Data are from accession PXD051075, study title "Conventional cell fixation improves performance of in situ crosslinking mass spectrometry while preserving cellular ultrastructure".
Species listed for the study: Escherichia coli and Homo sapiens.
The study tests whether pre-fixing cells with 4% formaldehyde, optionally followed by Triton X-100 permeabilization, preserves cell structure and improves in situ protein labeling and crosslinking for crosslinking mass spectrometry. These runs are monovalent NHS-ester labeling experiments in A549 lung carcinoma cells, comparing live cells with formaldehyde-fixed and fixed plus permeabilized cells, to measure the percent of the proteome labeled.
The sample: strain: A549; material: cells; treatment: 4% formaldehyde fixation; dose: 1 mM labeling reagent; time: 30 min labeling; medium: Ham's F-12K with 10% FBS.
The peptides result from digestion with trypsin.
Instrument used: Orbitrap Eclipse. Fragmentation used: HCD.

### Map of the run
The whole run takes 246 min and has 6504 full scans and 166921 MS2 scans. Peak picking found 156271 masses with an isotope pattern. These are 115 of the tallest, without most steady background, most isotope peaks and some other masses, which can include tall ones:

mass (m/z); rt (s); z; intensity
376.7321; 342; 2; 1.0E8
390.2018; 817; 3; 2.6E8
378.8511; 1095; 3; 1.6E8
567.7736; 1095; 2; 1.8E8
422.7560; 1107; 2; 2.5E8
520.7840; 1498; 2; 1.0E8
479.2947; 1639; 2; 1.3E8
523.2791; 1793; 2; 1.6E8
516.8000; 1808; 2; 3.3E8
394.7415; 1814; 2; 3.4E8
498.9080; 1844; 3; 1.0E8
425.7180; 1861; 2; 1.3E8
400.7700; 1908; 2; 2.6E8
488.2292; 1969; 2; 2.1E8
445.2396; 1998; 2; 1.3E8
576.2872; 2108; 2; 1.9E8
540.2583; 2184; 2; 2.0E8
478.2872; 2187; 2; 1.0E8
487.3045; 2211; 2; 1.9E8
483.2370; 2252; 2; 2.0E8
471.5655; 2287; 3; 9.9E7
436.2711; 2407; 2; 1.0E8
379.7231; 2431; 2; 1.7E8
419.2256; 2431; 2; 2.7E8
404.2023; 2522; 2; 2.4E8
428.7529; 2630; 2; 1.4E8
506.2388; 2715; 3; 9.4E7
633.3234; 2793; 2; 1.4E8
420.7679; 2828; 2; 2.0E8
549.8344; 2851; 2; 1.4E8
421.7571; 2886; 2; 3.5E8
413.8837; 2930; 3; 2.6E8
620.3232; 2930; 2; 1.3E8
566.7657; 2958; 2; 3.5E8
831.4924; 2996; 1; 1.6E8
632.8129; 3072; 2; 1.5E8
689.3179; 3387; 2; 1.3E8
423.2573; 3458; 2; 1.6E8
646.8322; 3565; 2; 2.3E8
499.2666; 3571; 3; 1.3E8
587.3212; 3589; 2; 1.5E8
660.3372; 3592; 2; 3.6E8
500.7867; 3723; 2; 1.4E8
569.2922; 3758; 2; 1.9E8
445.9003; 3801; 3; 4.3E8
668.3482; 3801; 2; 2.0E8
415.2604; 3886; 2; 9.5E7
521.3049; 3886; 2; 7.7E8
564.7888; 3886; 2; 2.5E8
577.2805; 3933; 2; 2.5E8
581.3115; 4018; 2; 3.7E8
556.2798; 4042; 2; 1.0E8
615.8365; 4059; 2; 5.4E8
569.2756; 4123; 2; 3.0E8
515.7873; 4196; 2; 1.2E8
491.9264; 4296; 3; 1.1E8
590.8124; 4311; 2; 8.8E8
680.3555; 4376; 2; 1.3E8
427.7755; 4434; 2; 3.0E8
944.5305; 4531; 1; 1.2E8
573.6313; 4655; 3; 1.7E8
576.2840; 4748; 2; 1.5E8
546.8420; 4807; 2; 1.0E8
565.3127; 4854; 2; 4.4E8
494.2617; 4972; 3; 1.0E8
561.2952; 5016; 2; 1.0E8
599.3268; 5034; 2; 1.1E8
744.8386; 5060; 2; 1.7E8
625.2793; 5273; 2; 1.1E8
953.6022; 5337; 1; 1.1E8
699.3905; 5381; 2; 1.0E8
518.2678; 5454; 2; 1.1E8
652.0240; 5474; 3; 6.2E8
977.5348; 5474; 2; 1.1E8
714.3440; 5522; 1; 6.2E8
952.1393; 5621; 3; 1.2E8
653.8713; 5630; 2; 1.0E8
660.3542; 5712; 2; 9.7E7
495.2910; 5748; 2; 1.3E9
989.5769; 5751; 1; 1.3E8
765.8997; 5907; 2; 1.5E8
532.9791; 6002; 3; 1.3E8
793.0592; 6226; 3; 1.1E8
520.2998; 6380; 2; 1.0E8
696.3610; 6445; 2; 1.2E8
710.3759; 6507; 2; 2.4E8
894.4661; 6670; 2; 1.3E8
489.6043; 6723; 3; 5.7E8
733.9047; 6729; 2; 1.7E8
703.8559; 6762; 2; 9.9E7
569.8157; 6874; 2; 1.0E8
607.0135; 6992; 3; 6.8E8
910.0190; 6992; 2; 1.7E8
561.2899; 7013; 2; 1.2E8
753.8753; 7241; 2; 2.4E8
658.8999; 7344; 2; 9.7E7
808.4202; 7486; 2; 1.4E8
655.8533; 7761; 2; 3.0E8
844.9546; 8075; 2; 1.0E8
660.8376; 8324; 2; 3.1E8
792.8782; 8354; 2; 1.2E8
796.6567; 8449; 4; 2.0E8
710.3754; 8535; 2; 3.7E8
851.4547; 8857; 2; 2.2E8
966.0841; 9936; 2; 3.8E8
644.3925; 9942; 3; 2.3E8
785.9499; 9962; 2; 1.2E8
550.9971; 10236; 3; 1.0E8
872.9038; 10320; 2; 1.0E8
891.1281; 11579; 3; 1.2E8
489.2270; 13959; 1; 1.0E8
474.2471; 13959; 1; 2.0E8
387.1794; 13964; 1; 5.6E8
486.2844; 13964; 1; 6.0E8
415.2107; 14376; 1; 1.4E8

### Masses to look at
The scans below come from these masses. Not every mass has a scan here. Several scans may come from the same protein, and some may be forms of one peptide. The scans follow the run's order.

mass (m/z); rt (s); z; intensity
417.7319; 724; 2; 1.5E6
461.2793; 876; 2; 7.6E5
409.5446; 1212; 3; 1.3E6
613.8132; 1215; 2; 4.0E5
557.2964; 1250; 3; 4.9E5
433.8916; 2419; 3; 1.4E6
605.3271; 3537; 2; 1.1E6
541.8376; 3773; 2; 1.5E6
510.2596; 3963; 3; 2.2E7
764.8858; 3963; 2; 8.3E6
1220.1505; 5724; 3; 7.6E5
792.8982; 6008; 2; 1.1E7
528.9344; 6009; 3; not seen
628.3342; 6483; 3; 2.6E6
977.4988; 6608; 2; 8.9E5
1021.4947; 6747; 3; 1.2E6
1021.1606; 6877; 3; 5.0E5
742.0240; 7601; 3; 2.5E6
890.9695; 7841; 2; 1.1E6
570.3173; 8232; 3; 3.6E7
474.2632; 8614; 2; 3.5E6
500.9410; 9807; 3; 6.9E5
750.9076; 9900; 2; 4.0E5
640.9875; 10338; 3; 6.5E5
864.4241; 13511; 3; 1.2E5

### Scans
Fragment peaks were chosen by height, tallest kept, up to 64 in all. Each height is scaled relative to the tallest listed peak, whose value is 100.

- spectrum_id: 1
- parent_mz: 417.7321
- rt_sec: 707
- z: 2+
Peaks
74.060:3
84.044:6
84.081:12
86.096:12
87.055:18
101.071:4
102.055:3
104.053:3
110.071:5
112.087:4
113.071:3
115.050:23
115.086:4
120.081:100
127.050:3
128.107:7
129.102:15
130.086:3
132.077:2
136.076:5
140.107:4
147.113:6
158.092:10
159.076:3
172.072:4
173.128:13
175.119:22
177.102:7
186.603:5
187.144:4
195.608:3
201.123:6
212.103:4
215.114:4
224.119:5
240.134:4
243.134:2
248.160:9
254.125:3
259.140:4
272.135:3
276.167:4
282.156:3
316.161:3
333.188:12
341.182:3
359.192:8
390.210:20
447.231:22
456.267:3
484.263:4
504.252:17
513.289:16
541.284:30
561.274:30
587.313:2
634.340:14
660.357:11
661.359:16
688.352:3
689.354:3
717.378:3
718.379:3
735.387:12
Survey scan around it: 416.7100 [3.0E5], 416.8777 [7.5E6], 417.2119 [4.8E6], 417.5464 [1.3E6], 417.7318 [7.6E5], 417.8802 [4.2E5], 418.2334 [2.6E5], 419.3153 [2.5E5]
Proposed peptide: VTGSLETK
Conf.: very strong
Annotation: 147.113 y1 | 248.160 y2 | 634.340 y6 | 735.387 y7 | 201.123 b2 | 688.352 b7 | 129.102 y1-H2O | 130.086 y1-NH3 | 359.192 y3-H2O | 717.378 y7-H2O | 240.134 b3-H2O | 173.128 a2 | 660.357 a7 | 74.060 immonium T | 84.044 immonium E-H2O | 84.081 immonium K-NH3 | 86.096 immonium L/I | 102.055 immonium E

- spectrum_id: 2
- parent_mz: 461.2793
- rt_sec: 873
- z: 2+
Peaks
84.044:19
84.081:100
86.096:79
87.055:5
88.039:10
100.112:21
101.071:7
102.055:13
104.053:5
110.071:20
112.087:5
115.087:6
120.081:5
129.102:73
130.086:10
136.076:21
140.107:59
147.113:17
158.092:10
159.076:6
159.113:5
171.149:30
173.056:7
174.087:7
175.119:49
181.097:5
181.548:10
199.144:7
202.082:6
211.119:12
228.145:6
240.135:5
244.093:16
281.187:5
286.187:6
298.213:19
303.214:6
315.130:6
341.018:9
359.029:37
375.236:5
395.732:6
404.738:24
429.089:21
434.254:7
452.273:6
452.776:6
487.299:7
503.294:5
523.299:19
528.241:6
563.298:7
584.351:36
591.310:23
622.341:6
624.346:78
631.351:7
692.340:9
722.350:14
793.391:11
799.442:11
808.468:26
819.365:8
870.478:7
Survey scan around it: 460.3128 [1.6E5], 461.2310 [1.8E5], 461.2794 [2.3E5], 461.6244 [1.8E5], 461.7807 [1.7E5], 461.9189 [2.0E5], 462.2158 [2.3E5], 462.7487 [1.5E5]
Proposed peptide: IK(+56.03)TGYKR
Conf.: strong
Annotation: 175.119 y1 | 303.214 y2 | 523.299 y4 | 624.346 y5 | 808.468 y6 | 404.738 y6^2 | 298.213 b2 | 158.092 y1-NH3 | 286.187 y2-NH3 | 395.732 y6-H2O^2 | 281.187 b2-NH3 | 452.273 prec-H2O^2 | 84.081 immonium K-NH3 | 86.096 immonium L/I | 112.087 immonium R-NH3 | 136.076 immonium Y | 452.776 prec-H2O^2+i

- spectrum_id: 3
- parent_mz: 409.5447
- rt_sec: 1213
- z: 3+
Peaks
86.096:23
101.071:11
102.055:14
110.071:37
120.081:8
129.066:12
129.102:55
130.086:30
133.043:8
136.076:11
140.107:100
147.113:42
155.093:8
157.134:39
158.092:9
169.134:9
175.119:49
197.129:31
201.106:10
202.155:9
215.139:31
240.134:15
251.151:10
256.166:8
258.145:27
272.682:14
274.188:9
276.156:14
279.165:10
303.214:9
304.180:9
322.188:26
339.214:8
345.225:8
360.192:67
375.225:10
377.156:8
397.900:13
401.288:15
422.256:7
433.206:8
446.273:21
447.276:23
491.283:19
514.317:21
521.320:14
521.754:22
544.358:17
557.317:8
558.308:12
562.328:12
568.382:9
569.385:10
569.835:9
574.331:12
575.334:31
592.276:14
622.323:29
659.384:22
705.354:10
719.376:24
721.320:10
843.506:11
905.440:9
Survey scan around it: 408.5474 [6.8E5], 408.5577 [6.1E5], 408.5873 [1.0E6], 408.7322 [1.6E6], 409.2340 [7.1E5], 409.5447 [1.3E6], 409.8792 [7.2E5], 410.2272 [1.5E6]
Proposed peptide: AIHK(+56.03)EGC(+57.02)VEK
Conf.: strong
Annotation: 147.113 y1 | 276.156 y2 | 375.225 y3 | 592.276 y5 | 721.320 y6 | 905.440 y7 | 521.754 y8^2 | 322.188 b3 | 129.102 y1-H2O | 130.086 y1-NH3 | 258.145 y2-H2O | 304.180 b3-H2O | 157.134 a2 | 86.096 immonium L/I | 102.055 immonium E | 110.071 immonium H | 133.043 immonium C(cam)

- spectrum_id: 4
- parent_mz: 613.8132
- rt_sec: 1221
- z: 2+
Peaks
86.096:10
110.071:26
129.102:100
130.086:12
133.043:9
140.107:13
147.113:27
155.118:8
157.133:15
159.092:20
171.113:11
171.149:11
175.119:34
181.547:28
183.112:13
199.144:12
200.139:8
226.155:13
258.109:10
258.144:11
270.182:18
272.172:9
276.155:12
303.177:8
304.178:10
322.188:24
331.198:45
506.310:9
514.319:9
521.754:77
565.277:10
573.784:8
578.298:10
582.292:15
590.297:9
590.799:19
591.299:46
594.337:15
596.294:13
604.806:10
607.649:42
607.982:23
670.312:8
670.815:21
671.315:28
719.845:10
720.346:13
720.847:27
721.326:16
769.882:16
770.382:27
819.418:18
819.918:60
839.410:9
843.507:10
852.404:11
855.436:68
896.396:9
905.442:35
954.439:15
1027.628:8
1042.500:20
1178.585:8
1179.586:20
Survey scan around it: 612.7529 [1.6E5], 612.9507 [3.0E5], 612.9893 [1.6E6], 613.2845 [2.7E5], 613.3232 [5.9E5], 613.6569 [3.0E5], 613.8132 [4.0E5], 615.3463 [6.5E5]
The same neutral mass as scan 3, at another charge and at about the same time. The peaks in common include scan 3's b3, y1, y2, y6, y7 and y8^2.
Proposed peptide: AIHK(+56.03)EGC(+57.02)VEK
Conf.: strong
Annotation: 147.113 y1 | 276.155 y2 | 721.326 y6 | 905.442 y7 | 1042.500 y8 | 521.754 y8^2 | 578.298 y9^2 | 322.188 b3 | 506.310 b4 | 852.404 b7 | 129.102 y1-H2O | 130.086 y1-NH3 | 258.144 y2-H2O | 304.178 b3-H2O | 157.133 a2 | 604.806 prec-H2O^2 | 86.096 immonium L/I | 110.071 immonium H | 133.043 immonium C(cam)

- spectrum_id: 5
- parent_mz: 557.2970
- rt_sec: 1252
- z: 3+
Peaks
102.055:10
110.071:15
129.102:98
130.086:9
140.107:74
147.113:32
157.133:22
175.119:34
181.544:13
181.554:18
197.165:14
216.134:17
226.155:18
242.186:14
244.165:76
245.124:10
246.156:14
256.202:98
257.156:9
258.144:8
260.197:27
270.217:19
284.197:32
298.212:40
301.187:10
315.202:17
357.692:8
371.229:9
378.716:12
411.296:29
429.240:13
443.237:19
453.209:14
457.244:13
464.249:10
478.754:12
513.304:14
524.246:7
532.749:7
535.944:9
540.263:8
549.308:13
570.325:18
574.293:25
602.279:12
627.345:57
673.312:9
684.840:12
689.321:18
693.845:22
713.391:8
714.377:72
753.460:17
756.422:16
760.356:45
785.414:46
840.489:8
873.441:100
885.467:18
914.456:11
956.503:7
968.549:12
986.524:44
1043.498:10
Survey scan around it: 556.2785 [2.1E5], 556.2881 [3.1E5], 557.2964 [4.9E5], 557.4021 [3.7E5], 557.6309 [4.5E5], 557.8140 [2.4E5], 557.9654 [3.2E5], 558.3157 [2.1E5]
Proposed peptide: K(+56.03)VSKQEEASGGPTAPK
Conf.: strong
Annotation: 147.113 y1 | 244.165 y2 | 315.202 y3 | 513.304 y5 | 257.156 y5^2 | 570.325 y6 | 627.345 y7 | 714.377 y8 | 357.692 y8^2 | 785.414 y9 | 914.456 y10 | 1043.498 y11 | 693.845 y14^2 | 284.197 b2 | 371.229 b3 | 756.422 b6 | 378.716 b6^2 | 885.467 b7 | 443.237 b7^2 | 956.503 b8 | 478.754 b8^2 | 129.102 y1-H2O | 130.086 y1-NH3 | 226.155 y2-H2O | 684.840 y14-H2O^2 | 157.133 a1 | 256.202 a2 | 216.134 int SK | 102.055 immonium E

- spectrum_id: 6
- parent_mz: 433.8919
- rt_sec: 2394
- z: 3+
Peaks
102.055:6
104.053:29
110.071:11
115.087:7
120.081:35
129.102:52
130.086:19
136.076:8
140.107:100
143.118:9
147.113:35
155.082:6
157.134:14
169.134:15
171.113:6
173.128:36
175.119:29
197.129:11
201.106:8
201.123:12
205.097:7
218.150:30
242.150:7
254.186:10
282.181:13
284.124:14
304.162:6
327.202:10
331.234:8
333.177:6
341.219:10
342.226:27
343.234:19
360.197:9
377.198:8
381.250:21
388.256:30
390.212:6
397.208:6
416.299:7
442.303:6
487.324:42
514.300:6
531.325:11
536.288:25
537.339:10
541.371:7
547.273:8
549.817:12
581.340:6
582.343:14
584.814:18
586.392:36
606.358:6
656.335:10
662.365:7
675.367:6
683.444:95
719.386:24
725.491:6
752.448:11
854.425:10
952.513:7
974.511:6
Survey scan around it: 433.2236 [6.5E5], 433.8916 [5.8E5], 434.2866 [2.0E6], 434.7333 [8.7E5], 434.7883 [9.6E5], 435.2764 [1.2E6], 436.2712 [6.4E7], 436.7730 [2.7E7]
Proposed peptide: MPPGEIKVDDAK
Conf.: very strong
Annotation: 147.113 y1 | 218.150 y2 | 333.177 y3 | 547.273 y5 | 675.367 y6 | 974.511 y9 | 536.288 y10^2 | 584.814 y11^2 | 390.212 y11^3 | 377.198 b7^2 | 129.102 y1-H2O | 130.086 y1-NH3 | 201.123 y2-NH3 | 201.106 a2 | 102.055 immonium E | 104.053 immonium M

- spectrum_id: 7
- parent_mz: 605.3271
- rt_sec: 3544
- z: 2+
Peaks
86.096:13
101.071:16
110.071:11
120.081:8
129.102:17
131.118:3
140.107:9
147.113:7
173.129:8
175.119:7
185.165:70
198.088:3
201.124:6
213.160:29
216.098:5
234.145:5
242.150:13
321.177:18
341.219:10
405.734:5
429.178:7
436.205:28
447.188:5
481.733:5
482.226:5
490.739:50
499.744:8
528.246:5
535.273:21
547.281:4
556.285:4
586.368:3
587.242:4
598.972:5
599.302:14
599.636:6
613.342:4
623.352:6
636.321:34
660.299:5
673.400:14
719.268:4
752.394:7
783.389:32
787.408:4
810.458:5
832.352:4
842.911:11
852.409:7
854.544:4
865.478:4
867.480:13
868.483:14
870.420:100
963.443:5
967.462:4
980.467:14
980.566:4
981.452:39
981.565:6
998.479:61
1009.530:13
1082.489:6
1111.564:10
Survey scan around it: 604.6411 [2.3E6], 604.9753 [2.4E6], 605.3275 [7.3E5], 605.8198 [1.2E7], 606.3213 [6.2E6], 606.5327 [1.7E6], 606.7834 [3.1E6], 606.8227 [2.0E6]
Proposed peptide: VTGSLETK(+56.03)YR
Conf.: weak
Annotation: 175.119 y1 | 623.352 y4 | 752.394 y5 | 865.478 y6 | 1009.530 y8 | 201.124 b2 | 547.281 y9-NH3^2 | 173.129 a2 | 86.096 immonium L/I

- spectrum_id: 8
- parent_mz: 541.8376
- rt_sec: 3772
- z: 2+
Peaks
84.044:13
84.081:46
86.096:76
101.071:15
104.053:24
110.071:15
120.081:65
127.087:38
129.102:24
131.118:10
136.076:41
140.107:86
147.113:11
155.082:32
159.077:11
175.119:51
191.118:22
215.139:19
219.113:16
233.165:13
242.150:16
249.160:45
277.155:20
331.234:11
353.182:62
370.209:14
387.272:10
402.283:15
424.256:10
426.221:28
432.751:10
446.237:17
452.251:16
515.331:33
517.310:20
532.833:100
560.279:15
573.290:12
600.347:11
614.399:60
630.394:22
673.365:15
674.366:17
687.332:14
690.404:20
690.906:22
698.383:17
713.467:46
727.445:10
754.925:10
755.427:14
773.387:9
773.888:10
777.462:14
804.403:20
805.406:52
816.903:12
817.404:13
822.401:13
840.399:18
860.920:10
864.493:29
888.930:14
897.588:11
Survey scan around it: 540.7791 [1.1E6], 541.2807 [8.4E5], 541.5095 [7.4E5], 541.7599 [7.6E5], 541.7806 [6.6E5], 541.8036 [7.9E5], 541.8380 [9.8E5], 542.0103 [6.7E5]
Proposed peptide: QGK(+56.03)VVQVIR
Conf.: strong
Annotation: 175.119 y1 | 387.272 y3 | 515.331 y4 | 614.399 y5 | 713.467 y6 | 897.588 y7 | 370.209 b3 | 353.182 b3-NH3 | 452.251 b4-NH3 | 777.462 b7-H2O | 101.071 a1 | 532.833 prec-H2O^2 | 84.044 immonium Q-NH3 | 86.096 immonium L/I

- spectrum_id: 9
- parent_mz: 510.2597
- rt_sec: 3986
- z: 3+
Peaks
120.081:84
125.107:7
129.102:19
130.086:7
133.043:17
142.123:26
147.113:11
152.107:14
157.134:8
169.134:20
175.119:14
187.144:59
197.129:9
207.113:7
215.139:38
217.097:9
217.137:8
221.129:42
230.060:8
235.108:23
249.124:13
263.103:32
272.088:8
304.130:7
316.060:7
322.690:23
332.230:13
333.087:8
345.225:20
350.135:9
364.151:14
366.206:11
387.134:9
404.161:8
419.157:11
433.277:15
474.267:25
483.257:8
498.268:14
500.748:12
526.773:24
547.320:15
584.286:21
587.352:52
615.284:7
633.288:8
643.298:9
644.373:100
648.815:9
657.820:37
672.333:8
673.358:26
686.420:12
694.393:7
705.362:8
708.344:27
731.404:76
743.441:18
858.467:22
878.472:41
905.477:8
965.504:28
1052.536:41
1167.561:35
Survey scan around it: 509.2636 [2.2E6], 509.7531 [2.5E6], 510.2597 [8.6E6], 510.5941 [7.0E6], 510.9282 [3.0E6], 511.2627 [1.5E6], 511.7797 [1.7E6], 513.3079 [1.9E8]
Proposed peptide: LTFDSSFSPNTGKK
Conf.: very strong
Annotation: 147.113 y1 | 332.230 y3 | 433.277 y4 | 547.320 y5 | 644.373 y6 | 322.690 y6^2 | 731.404 y7 | 366.206 y7^2 | 878.472 y8 | 965.504 y9 | 483.257 y9^2 | 1052.536 y10 | 526.773 y10^2 | 1167.561 y11 | 584.286 y11^2 | 657.820 y12^2 | 708.344 y13^2 | 215.139 b2 | 129.102 y1-H2O | 130.086 y1-NH3 | 648.815 y12-H2O^2 | 197.129 b2-H2O | 633.288 b6-H2O | 187.144 a2 | 207.113 int SF-CO | 217.097 int SF-H2O | 221.129 int TF-CO | 235.108 int SF | 249.124 int TF | 263.103 int FD | 350.135 int FDS | 364.151 int TFD | 498.268 int PNTGK | 120.081 immonium F

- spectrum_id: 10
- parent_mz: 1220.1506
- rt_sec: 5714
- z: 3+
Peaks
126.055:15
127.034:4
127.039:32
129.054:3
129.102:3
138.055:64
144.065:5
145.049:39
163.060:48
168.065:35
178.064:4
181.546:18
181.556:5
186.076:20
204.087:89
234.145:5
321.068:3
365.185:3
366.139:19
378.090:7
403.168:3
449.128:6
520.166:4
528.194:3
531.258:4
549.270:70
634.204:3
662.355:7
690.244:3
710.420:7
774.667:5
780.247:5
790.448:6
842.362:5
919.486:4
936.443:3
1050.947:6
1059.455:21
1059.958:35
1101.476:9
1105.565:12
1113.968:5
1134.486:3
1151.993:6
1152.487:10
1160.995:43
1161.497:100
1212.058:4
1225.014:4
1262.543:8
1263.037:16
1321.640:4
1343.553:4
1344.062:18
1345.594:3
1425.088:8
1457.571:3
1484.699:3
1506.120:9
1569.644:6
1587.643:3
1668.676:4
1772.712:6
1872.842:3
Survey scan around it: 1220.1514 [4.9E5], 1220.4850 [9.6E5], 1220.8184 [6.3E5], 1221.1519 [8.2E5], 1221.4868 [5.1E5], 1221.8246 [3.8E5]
Proposed peptide: C(+57.02)C(+57.02)GAAN(+1540.53)YTDWEKIPSMSK
Conf.: strong
Annotation: 234.145 y2 | 365.185 y3 | 549.270 y5 | 662.355 y6 | 790.448 y7 | 919.486 y8 | 1105.565 y9 | 1321.640 y11 | 1484.699 y12 | 321.068 b2 | 378.090 b3 | 449.128 b4 | 520.166 b5 | 634.204 b6 | 1569.644 b13 | 129.102 y1-H2O | 531.258 y5-H2O | 780.247 b7-NH3 | 138.055 oxonium HexNAc fragment | 144.065 oxonium HexNAc fragment | 168.065 oxonium HexNAc-2H2O | 186.076 oxonium HexNAc-H2O | 204.087 oxonium HexNAc | 366.139 oxonium HexHexNAc | 528.194 oxonium Hex2HexNAc | 1059.455 Y0^2 | 1160.995 Y1^2 | 1262.543 Y2^2 | 1343.553 Y3^2 | 1059.958 Y0^2+i | 1161.497 Y1^2+i | 1263.037 Y2^2+i

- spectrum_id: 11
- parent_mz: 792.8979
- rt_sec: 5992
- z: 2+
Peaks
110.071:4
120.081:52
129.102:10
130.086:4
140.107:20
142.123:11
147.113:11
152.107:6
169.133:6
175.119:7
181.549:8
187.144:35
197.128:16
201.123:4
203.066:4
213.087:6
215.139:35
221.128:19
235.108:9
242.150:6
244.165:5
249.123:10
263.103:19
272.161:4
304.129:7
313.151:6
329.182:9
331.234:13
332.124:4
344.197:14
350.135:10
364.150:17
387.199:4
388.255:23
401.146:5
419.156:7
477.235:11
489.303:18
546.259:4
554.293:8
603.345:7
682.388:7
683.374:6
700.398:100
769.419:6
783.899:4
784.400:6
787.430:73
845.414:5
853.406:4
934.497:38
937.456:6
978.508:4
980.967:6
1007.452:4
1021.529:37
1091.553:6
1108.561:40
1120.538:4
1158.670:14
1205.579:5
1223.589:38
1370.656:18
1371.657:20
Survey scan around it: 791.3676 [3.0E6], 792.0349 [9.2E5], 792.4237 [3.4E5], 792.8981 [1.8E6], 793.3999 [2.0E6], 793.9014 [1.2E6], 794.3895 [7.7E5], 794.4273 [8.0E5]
Compared with scan 9, the neutral mass is about 56.02 Da heavier. Recurring here: that scan's b2 and y1. Moved by the same mass: scan 9's y3 to 388.255, y4 to 489.303, y5 to 603.345, y6 to 700.398, y7 to 787.430.
Proposed peptide: LTFDSSFSPNTGK(+56.03)K
Conf.: strong
Annotation: 147.113 y1 | 331.234 y2 | 388.255 y3 | 489.303 y4 | 603.345 y5 | 700.398 y6 | 787.430 y7 | 934.497 y8 | 1021.529 y9 | 1108.561 y10 | 1223.589 y11 | 1370.656 y12 | 215.139 b2 | 477.235 b4 | 129.102 y1-H2O | 130.086 y1-NH3 | 682.388 y6-H2O | 683.374 y6-NH3 | 769.419 y7-H2O | 1205.579 y11-H2O | 197.128 b2-H2O | 344.197 b3-H2O | 546.259 b5-H2O | 187.144 a2 | 783.899 prec-H2O^2 | 203.066 int DS | 221.128 int TF-CO | 235.108 int SF | 242.150 int GK(+56.03) | 249.123 int TF | 263.103 int FD | 313.151 int PNT | 332.124 int FDS-H2O | 350.135 int FDS | 364.150 int TFD | 554.293 int PNTGK(+56.03) | 120.081 immonium F | 784.400 prec-H2O^2+i | 1371.657 y12+i

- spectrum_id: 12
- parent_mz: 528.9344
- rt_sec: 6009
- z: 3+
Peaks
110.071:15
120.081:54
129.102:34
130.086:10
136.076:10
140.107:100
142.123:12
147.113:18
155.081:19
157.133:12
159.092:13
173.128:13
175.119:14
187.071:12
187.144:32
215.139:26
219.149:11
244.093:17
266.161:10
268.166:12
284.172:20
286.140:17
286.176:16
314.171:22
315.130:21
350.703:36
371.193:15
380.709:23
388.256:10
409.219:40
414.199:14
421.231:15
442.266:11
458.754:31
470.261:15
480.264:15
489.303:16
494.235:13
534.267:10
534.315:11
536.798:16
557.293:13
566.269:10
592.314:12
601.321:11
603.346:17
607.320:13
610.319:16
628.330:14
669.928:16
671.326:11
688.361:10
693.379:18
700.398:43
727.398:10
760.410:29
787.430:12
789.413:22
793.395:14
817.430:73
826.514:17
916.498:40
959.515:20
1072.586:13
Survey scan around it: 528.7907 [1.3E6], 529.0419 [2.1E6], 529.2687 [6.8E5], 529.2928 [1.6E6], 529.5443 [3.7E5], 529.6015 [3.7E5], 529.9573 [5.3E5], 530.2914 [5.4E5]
Same neutral mass as scan 11, in a different charge state and at about the same time. Shared peaks include scan 11's b2, y1, y3, y4, y5, y6 and y7.
Proposed peptide: LTFDSSFSPNTGK(+56.03)K
Conf.: strong
Annotation: 147.113 y1 | 388.256 y3 | 489.303 y4 | 603.346 y5 | 700.398 y6 | 350.703 y6^2 | 787.430 y7 | 215.139 b2 | 129.102 y1-H2O | 130.086 y1-NH3 | 187.144 a2 | 120.081 immonium F

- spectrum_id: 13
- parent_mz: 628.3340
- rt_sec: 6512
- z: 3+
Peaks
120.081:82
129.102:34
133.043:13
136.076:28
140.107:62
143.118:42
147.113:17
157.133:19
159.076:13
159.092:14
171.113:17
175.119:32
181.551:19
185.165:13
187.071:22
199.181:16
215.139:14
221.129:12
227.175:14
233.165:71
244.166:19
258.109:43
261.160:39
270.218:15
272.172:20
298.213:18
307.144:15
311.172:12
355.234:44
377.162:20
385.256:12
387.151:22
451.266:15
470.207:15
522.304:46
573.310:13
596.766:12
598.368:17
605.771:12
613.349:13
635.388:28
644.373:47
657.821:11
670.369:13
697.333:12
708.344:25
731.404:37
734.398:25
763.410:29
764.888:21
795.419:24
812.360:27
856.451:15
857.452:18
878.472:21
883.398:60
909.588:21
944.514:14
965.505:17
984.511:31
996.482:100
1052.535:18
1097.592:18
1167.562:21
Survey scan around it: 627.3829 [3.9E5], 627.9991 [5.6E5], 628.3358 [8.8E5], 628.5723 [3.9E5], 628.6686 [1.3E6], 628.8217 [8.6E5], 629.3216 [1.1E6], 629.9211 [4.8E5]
Relative to scan 9, this peptide measures about 354.22 Da heavier. Recurring here: scan 9's y6, y7, y8, y9, y10, y11, y12^2 and y13^2.
Proposed peptide: GLK(+56.03)LTFDSSFSPNTGKK
Conf.: strong
Annotation: 147.113 y1 | 644.373 y6 | 731.404 y7 | 878.472 y8 | 965.505 y9 | 1052.535 y10 | 1167.562 y11 | 657.821 y12^2 | 708.344 y13^2 | 764.888 y14^2 | 171.113 b2 | 355.234 b3 | 129.102 y1-H2O | 143.118 a2 | 120.081 immonium F

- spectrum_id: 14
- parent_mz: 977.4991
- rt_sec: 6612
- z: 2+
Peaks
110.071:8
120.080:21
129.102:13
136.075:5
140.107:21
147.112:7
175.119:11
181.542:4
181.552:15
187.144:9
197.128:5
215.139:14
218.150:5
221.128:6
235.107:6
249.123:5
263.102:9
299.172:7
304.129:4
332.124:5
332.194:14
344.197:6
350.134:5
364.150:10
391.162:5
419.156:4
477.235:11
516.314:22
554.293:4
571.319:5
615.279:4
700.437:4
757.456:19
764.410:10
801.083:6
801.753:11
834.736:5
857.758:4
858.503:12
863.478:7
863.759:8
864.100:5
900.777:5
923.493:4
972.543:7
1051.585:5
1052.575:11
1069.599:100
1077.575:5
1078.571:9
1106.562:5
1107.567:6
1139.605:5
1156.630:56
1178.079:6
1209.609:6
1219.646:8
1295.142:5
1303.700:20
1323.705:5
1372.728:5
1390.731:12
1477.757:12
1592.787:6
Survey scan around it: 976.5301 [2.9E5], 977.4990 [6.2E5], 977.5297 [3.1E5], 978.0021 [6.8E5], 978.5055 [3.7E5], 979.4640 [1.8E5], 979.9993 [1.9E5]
Against scan 12, the neutral mass is about 369.20 Da heavier. Shared peaks include that scan's b2 and y1. Moved by the same mass: that scan's y3 to 757.456 (y6 here), y4 to 858.503 (y7 here), y5 to 972.543 (y8 here), y6 to 1069.599 (y9 here), y7 to 1156.630 (y10 here).
Proposed peptide: LTFDSSFSPNTGK(+56.03)K(+56.03)NAK
Conf.: strong
Annotation: 147.112 y1 | 218.150 y2 | 332.194 y3 | 516.314 y4 | 700.437 y5 | 757.456 y6 | 858.503 y7 | 972.543 y8 | 1069.599 y9 | 1156.630 y10 | 1303.700 y11 | 1390.731 y12 | 1477.757 y13 | 1592.787 y14 | 215.139 b2 | 477.235 b4 | 129.102 y1-H2O | 1051.585 y9-H2O | 1052.575 y9-NH3 | 1139.605 y10-NH3 | 1372.728 y12-H2O | 197.128 b2-H2O | 344.197 b3-H2O | 187.144 a2 | 221.128 int TF-CO | 235.107 int SF | 249.123 int TF | 263.102 int FD | 299.172 int K(+56.03)N | 332.124 int FDS-H2O | 350.134 int FDS | 364.150 int TFD | 554.293 int PNTGK(+56.03) | 120.080 immonium F

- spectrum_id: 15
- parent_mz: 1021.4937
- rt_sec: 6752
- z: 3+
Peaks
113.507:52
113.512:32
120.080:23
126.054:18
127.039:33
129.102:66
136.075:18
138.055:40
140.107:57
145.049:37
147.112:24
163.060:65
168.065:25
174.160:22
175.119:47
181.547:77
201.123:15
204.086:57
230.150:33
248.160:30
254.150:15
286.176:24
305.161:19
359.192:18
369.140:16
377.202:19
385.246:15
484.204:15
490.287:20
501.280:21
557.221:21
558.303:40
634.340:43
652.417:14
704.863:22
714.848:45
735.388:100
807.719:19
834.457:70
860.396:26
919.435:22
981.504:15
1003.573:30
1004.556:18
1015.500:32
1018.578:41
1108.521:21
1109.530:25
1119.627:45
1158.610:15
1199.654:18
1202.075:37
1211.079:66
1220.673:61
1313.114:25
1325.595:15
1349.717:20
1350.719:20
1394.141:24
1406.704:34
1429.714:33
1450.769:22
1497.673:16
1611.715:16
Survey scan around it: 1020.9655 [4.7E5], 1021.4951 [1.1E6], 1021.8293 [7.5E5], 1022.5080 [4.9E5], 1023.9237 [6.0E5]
Proposed peptide: TKSEN(+0.98)GLEFTSSGSANTETTK(+56.03)VTGSLETK at M+1
Conf.: weak
Annotation: 147.112 y1 | 248.160 y2 | 377.202 y3 | 490.287 y4 | 634.340 y6 | 735.388 y7 | 834.457 y8 | 1018.578 y9 | 1119.627 y10 | 1220.673 y11 | 1349.717 y12 | 1450.769 y13 | 230.150 b2 | 860.396 b8 | 1108.521 b10 | 1497.673 b15 | 1611.715 b16 | 129.102 y1-H2O | 359.192 y3-H2O | 501.280 y9-NH3^2 | 385.246 int TK(+56.03)V | 120.080 immonium F | 1109.530 b10+i | 1350.719 y12+i

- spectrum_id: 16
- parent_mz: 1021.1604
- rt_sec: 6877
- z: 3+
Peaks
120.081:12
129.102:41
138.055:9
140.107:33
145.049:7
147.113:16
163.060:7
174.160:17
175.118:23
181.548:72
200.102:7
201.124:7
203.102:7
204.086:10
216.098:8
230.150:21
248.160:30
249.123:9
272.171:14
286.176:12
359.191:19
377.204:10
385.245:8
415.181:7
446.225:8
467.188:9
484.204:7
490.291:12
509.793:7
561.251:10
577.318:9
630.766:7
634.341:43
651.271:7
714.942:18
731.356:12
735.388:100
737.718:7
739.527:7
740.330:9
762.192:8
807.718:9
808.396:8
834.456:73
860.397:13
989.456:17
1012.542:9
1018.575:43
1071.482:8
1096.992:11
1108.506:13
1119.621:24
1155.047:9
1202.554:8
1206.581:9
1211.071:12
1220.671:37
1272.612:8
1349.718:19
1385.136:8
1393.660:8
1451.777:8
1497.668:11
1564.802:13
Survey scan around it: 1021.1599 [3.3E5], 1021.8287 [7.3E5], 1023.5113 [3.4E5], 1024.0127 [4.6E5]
Against scan 1, the neutral mass is about 2227.01 Da heavier. Shared peaks include scan 1's y1, y2, y6 and y7.
Proposed peptide: TKSEN(+0.98)GLEFTSSGSANTETTK(+56.03)VTGSLETK
Conf.: strong
Annotation: 147.113 y1 | 248.160 y2 | 377.204 y3 | 490.291 y4 | 577.318 y5 | 634.341 y6 | 735.388 y7 | 834.456 y8 | 1018.575 y9 | 509.793 y9^2 | 1119.621 y10 | 1220.671 y11 | 1349.718 y12 | 1564.802 y14 | 230.150 b2 | 446.225 b4 | 561.251 b5 | 731.356 b7 | 860.397 b8 | 1108.506 b10 | 1497.668 b15 | 129.102 y1-H2O | 359.191 y3-H2O | 989.456 b9-H2O | 740.330 b15-H2O^2 | 1155.047 b22-H2O^2 | 201.124 int VT | 203.102 int TT | 216.098 int NT | 249.123 int FT | 286.176 int TK(+56.03) | 385.245 int TK(+56.03)V | 415.181 int EN(+0.98)GL | 120.081 immonium F

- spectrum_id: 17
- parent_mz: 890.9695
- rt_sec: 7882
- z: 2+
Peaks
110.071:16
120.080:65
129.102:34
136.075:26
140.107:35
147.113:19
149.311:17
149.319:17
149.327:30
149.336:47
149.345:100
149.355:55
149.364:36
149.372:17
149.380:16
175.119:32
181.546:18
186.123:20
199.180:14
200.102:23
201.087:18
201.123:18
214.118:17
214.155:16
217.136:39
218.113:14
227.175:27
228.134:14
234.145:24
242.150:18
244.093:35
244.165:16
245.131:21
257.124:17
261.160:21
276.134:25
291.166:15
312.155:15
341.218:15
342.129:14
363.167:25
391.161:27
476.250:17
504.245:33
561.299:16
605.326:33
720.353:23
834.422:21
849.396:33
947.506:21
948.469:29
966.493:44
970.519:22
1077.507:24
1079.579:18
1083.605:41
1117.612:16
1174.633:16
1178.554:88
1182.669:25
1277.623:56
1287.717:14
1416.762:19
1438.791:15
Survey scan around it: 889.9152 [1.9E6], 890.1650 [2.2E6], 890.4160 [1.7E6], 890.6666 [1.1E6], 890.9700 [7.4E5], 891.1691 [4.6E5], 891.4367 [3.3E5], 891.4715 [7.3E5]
Proposed peptide: NVNAGGHK(+56.03)LGLGLEFQA
Conf.: weak
Annotation: 218.113 y2 | 214.118 b2 | 834.422 b8 | 947.506 b9 | 1117.612 b11 | 1174.633 b12 | 1287.717 b13 | 1416.762 b14 | 200.102 y2-H2O | 201.087 y2-NH3 | 186.123 a2 | 110.071 immonium H | 120.080 immonium F

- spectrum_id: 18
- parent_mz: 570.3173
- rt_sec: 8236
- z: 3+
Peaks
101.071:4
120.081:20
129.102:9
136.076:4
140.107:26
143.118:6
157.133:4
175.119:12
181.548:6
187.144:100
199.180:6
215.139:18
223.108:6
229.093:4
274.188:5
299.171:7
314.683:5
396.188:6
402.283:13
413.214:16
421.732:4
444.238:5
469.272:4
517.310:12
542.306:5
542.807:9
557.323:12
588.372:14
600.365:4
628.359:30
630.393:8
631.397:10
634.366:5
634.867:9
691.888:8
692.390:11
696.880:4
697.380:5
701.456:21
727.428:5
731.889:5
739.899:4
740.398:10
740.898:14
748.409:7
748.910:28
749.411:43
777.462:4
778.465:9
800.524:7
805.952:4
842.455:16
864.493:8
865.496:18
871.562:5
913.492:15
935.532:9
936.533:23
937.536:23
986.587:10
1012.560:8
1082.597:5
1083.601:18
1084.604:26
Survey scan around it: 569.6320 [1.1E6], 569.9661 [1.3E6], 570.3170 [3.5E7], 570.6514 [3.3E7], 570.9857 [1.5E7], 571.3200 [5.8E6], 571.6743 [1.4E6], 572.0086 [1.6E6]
Proposed peptide: VLNNK(+58.01)FASFIDKVR
Conf.: moderate
Annotation: 175.119 y1 | 274.188 y2 | 402.283 y3 | 517.310 y4 | 630.393 y5 | 777.462 y6 | 864.493 y7 | 935.532 y8 | 1082.597 y9 | 739.899 y12-H2O^2 | 120.081 immonium F

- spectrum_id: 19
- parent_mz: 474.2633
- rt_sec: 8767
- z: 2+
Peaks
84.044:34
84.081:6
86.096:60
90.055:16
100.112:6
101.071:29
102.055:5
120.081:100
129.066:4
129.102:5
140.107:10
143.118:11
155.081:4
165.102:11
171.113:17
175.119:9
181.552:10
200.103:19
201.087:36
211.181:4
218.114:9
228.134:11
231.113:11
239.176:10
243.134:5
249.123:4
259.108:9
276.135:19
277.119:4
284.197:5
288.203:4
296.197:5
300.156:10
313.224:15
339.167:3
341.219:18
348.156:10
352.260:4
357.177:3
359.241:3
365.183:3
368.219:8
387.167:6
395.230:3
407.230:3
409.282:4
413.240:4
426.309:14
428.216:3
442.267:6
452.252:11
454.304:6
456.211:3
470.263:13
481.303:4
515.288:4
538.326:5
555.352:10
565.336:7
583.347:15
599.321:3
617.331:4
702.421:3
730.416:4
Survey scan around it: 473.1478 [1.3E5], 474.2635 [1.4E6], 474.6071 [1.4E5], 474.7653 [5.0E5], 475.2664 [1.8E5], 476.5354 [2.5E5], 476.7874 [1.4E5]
Proposed peptide: LGLGLEFQA
Conf.: very strong
Annotation: 90.055 y1 | 218.114 y2 | 365.183 y3 | 171.113 b2 | 284.197 b3 | 341.219 b4 | 454.304 b5 | 583.347 b6 | 730.416 b7 | 200.103 y2-H2O | 201.087 y2-NH3 | 348.156 y3-NH3 | 565.336 b6-H2O | 143.118 a2 | 313.224 a4 | 426.309 a5 | 555.352 a6 | 702.421 a7 | 228.134 int GLG | 243.134 int LE | 249.123 int EF-CO | 259.108 int EF-H2O | 276.135 int FQ | 277.119 int EF | 300.156 int GLE | 413.240 int LGLE | 84.044 immonium E-H2O | 86.096 immonium L/I | 101.071 immonium Q | 102.055 immonium E | 120.081 immonium F

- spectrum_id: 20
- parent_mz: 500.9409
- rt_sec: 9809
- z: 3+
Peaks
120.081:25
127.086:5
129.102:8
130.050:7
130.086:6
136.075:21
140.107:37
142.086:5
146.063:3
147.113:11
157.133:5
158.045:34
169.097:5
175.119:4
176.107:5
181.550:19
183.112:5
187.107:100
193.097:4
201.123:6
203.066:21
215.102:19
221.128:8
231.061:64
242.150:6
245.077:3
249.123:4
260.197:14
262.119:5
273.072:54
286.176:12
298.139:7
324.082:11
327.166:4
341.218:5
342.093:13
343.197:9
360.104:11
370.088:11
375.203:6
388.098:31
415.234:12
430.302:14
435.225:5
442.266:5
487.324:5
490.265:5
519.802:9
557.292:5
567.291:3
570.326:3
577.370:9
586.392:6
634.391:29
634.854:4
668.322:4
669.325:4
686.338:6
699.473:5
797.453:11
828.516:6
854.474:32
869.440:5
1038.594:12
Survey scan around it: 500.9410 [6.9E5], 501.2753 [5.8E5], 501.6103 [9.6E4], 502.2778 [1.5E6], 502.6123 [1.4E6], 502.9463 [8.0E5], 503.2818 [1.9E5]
Proposed peptide: DVFTK(+56.03)GYGFGLIK
Conf.: strong
Annotation: 147.113 y1 | 260.197 y2 | 430.302 y4 | 577.370 y5 | 634.391 y6 | 797.453 y7 | 854.474 y8 | 1038.594 y9 | 519.802 y9^2 | 570.326 y10^2 | 215.102 b2 | 129.102 y1-H2O | 130.086 y1-NH3 | 634.854 y11-H2O^2 | 187.107 a2 | 262.119 int GFG | 343.197 int TK(+56.03)G | 375.203 int GFGL | 490.265 int FTK(+56.03)G | 120.081 immonium F | 136.075 immonium Y

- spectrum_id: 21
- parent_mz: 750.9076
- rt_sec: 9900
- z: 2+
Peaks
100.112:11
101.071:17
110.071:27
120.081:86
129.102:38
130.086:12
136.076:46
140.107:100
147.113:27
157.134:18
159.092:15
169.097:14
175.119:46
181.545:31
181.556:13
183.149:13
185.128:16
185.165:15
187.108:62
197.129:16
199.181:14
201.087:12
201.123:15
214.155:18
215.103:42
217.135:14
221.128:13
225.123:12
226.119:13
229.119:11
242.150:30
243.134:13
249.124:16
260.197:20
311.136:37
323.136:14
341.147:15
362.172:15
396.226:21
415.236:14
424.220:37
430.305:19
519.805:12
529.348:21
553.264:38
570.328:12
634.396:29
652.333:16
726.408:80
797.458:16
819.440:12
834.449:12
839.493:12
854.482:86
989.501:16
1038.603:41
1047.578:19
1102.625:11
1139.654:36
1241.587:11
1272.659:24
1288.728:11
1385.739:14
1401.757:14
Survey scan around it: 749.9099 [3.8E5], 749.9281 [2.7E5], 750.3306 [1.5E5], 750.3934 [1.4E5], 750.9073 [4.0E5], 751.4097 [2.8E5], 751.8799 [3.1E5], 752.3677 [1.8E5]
Same neutral mass as scan 20, in a different charge state, but 2 min later. Shared peaks include scan 20's y2, y4, y6, y7, y8, y9, y9^2 and y10^2.
Proposed peptide: DVFTK(+56.03)GYGFGLIK
Conf.: strong
Annotation: 147.113 y1 | 260.197 y2 | 430.305 y4 | 634.396 y6 | 797.458 y7 | 854.482 y8 | 1038.603 y9 | 519.805 y9^2 | 1139.654 y10 | 570.328 y10^2 | 215.103 b2 | 362.172 b3 | 129.102 y1-H2O | 130.086 y1-NH3 | 187.108 a2 | 120.081 immonium F | 136.076 immonium Y

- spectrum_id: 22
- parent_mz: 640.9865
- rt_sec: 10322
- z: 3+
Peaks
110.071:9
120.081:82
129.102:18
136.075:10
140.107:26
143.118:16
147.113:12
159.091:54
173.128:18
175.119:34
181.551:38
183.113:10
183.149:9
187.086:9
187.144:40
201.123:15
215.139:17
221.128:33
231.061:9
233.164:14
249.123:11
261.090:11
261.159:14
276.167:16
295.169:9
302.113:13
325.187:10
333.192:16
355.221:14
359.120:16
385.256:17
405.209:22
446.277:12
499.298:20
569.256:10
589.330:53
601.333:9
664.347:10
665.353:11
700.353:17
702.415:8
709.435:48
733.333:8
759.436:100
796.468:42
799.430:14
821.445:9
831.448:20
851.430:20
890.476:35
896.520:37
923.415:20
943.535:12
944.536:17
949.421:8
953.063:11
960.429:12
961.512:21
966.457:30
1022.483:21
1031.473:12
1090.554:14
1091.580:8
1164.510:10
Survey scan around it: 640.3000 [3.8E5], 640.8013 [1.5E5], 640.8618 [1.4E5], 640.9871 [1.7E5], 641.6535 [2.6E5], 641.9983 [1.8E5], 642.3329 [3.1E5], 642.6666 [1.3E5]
Proposed peptide: TLQEEVMEAMGIK(+56.03)ETR
Conf.: strong
Annotation: 175.119 y1 | 276.167 y2 | 405.209 y3 | 589.330 y4 | 295.169 y4^2 | 702.415 y5 | 759.436 y6 | 890.476 y7 | 961.512 y8 | 1090.554 y9 | 215.139 b2 | 700.353 b6 | 960.429 b8 | 1031.473 b9 | 325.187 b3-H2O | 187.144 a2

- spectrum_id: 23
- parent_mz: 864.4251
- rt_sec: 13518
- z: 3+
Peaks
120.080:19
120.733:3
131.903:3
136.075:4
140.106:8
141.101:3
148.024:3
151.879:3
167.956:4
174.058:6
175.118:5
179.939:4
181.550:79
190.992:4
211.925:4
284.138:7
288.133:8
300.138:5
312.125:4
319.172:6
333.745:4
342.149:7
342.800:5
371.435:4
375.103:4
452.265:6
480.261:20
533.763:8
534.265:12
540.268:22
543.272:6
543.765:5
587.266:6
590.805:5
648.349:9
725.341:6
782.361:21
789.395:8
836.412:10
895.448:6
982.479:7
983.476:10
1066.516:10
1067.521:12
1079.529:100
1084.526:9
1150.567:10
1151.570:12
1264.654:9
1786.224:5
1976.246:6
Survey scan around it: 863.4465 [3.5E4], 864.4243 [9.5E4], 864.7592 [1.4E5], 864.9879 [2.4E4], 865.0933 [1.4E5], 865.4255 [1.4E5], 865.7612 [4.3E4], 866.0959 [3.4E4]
Proposed peptide: (+42.01)-MAPPWVPAMGFTLAPSLGC(+57.02)FVGSR
Conf.: strong
Annotation: 175.118 y1 | 319.172 y3 | 725.341 y6 | 782.361 y7 | 895.448 y8 | 982.479 y9 | 1079.529 y10 | 540.268 y10^2 | 1150.567 y11 | 174.058 b1 | 342.149 b3 | 300.138 int PAM | 480.261 int PPWV | 648.349 int PPWVPA | 120.080 immonium F | 1151.570 y11+i

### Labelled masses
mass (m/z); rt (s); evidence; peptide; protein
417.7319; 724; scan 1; VTGSLETK; VDAC1
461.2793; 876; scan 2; IK(+56.03)TGYKR; VDAC1
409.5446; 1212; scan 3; AIHK(+56.03)EGC(+57.02)VEK; CD63
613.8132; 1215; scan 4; AIHK(+56.03)EGC(+57.02)VEK; CD63
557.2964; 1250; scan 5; K(+56.03)VSKQEEASGGPTAPK; VASP
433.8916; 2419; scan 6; MPPGEIKVDDAK; NDUFS2
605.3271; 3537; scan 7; VTGSLETK(+56.03)YR (only a guess); VDAC1, if the peptide is right
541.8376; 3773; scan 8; QGK(+56.03)VVQVIR; MRPL24
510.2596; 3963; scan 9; LTFDSSFSPNTGKK; VDAC1
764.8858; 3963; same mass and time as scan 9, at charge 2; LTFDSSFSPNTGKK; VDAC1
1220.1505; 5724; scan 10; C(+57.02)C(+57.02)GAAN(+1540.53)YTDWEKIPSMSK; CD63
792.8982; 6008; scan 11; LTFDSSFSPNTGK(+56.03)K; VDAC1
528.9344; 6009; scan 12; LTFDSSFSPNTGK(+56.03)K; VDAC1
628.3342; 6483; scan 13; GLK(+56.03)LTFDSSFSPNTGKK; VDAC1
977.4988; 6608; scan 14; LTFDSSFSPNTGK(+56.03)K(+56.03)NAK; VDAC1
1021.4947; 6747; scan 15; TKSEN(+0.98)GLEFTSSGSANTETTK(+56.03)VTGSLETK at M+1 (only a guess); VDAC1, if the peptide is right
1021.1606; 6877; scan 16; TKSEN(+0.98)GLEFTSSGSANTETTK(+56.03)VTGSLETK; VDAC1
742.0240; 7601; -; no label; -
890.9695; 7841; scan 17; NVNAGGHK(+56.03)LGLGLEFQA (only a guess); VDAC1, if the peptide is right
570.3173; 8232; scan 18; VLNNK(+58.01)FASFIDKVR (uncertain); KRT77 (or a close relative), a contaminant, if the peptide is right
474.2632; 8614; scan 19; LGLGLEFQA; VDAC1
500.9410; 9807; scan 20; DVFTK(+56.03)GYGFGLIK; VDAC1
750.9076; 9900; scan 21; DVFTK(+56.03)GYGFGLIK; VDAC1
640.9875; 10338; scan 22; TLQEEVMEAMGIK(+56.03)ETR; MRPL24
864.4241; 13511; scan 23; (+42.01)-MAPPWVPAMGFTLAPSLGC(+57.02)FVGSR; TSPO

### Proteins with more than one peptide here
- Scans 1, 2, 9, 11, 12, 13, 14, 16, 19, 20 and 21: 8 peptides of Non-selective voltage-gated ion channel VDAC1 (VDAC1, P21796). These scans cover residues 16-28, 33-61, 94-120 and 275-283 of its 283 residues. Scans 7, 15 and 17 may belong here too.
- Scans 3, 4 and 10: 2 peptides of CD63 antigen (CD63, P08962). These scans cover residues 145-162 and 185-194 of its 238 residues.
- Scans 8 and 22: 2 peptides of Large ribosomal subunit protein uL24m (MRPL24, Q96A35). These scans cover residues 73-81 and 193-208 of its 216 residues.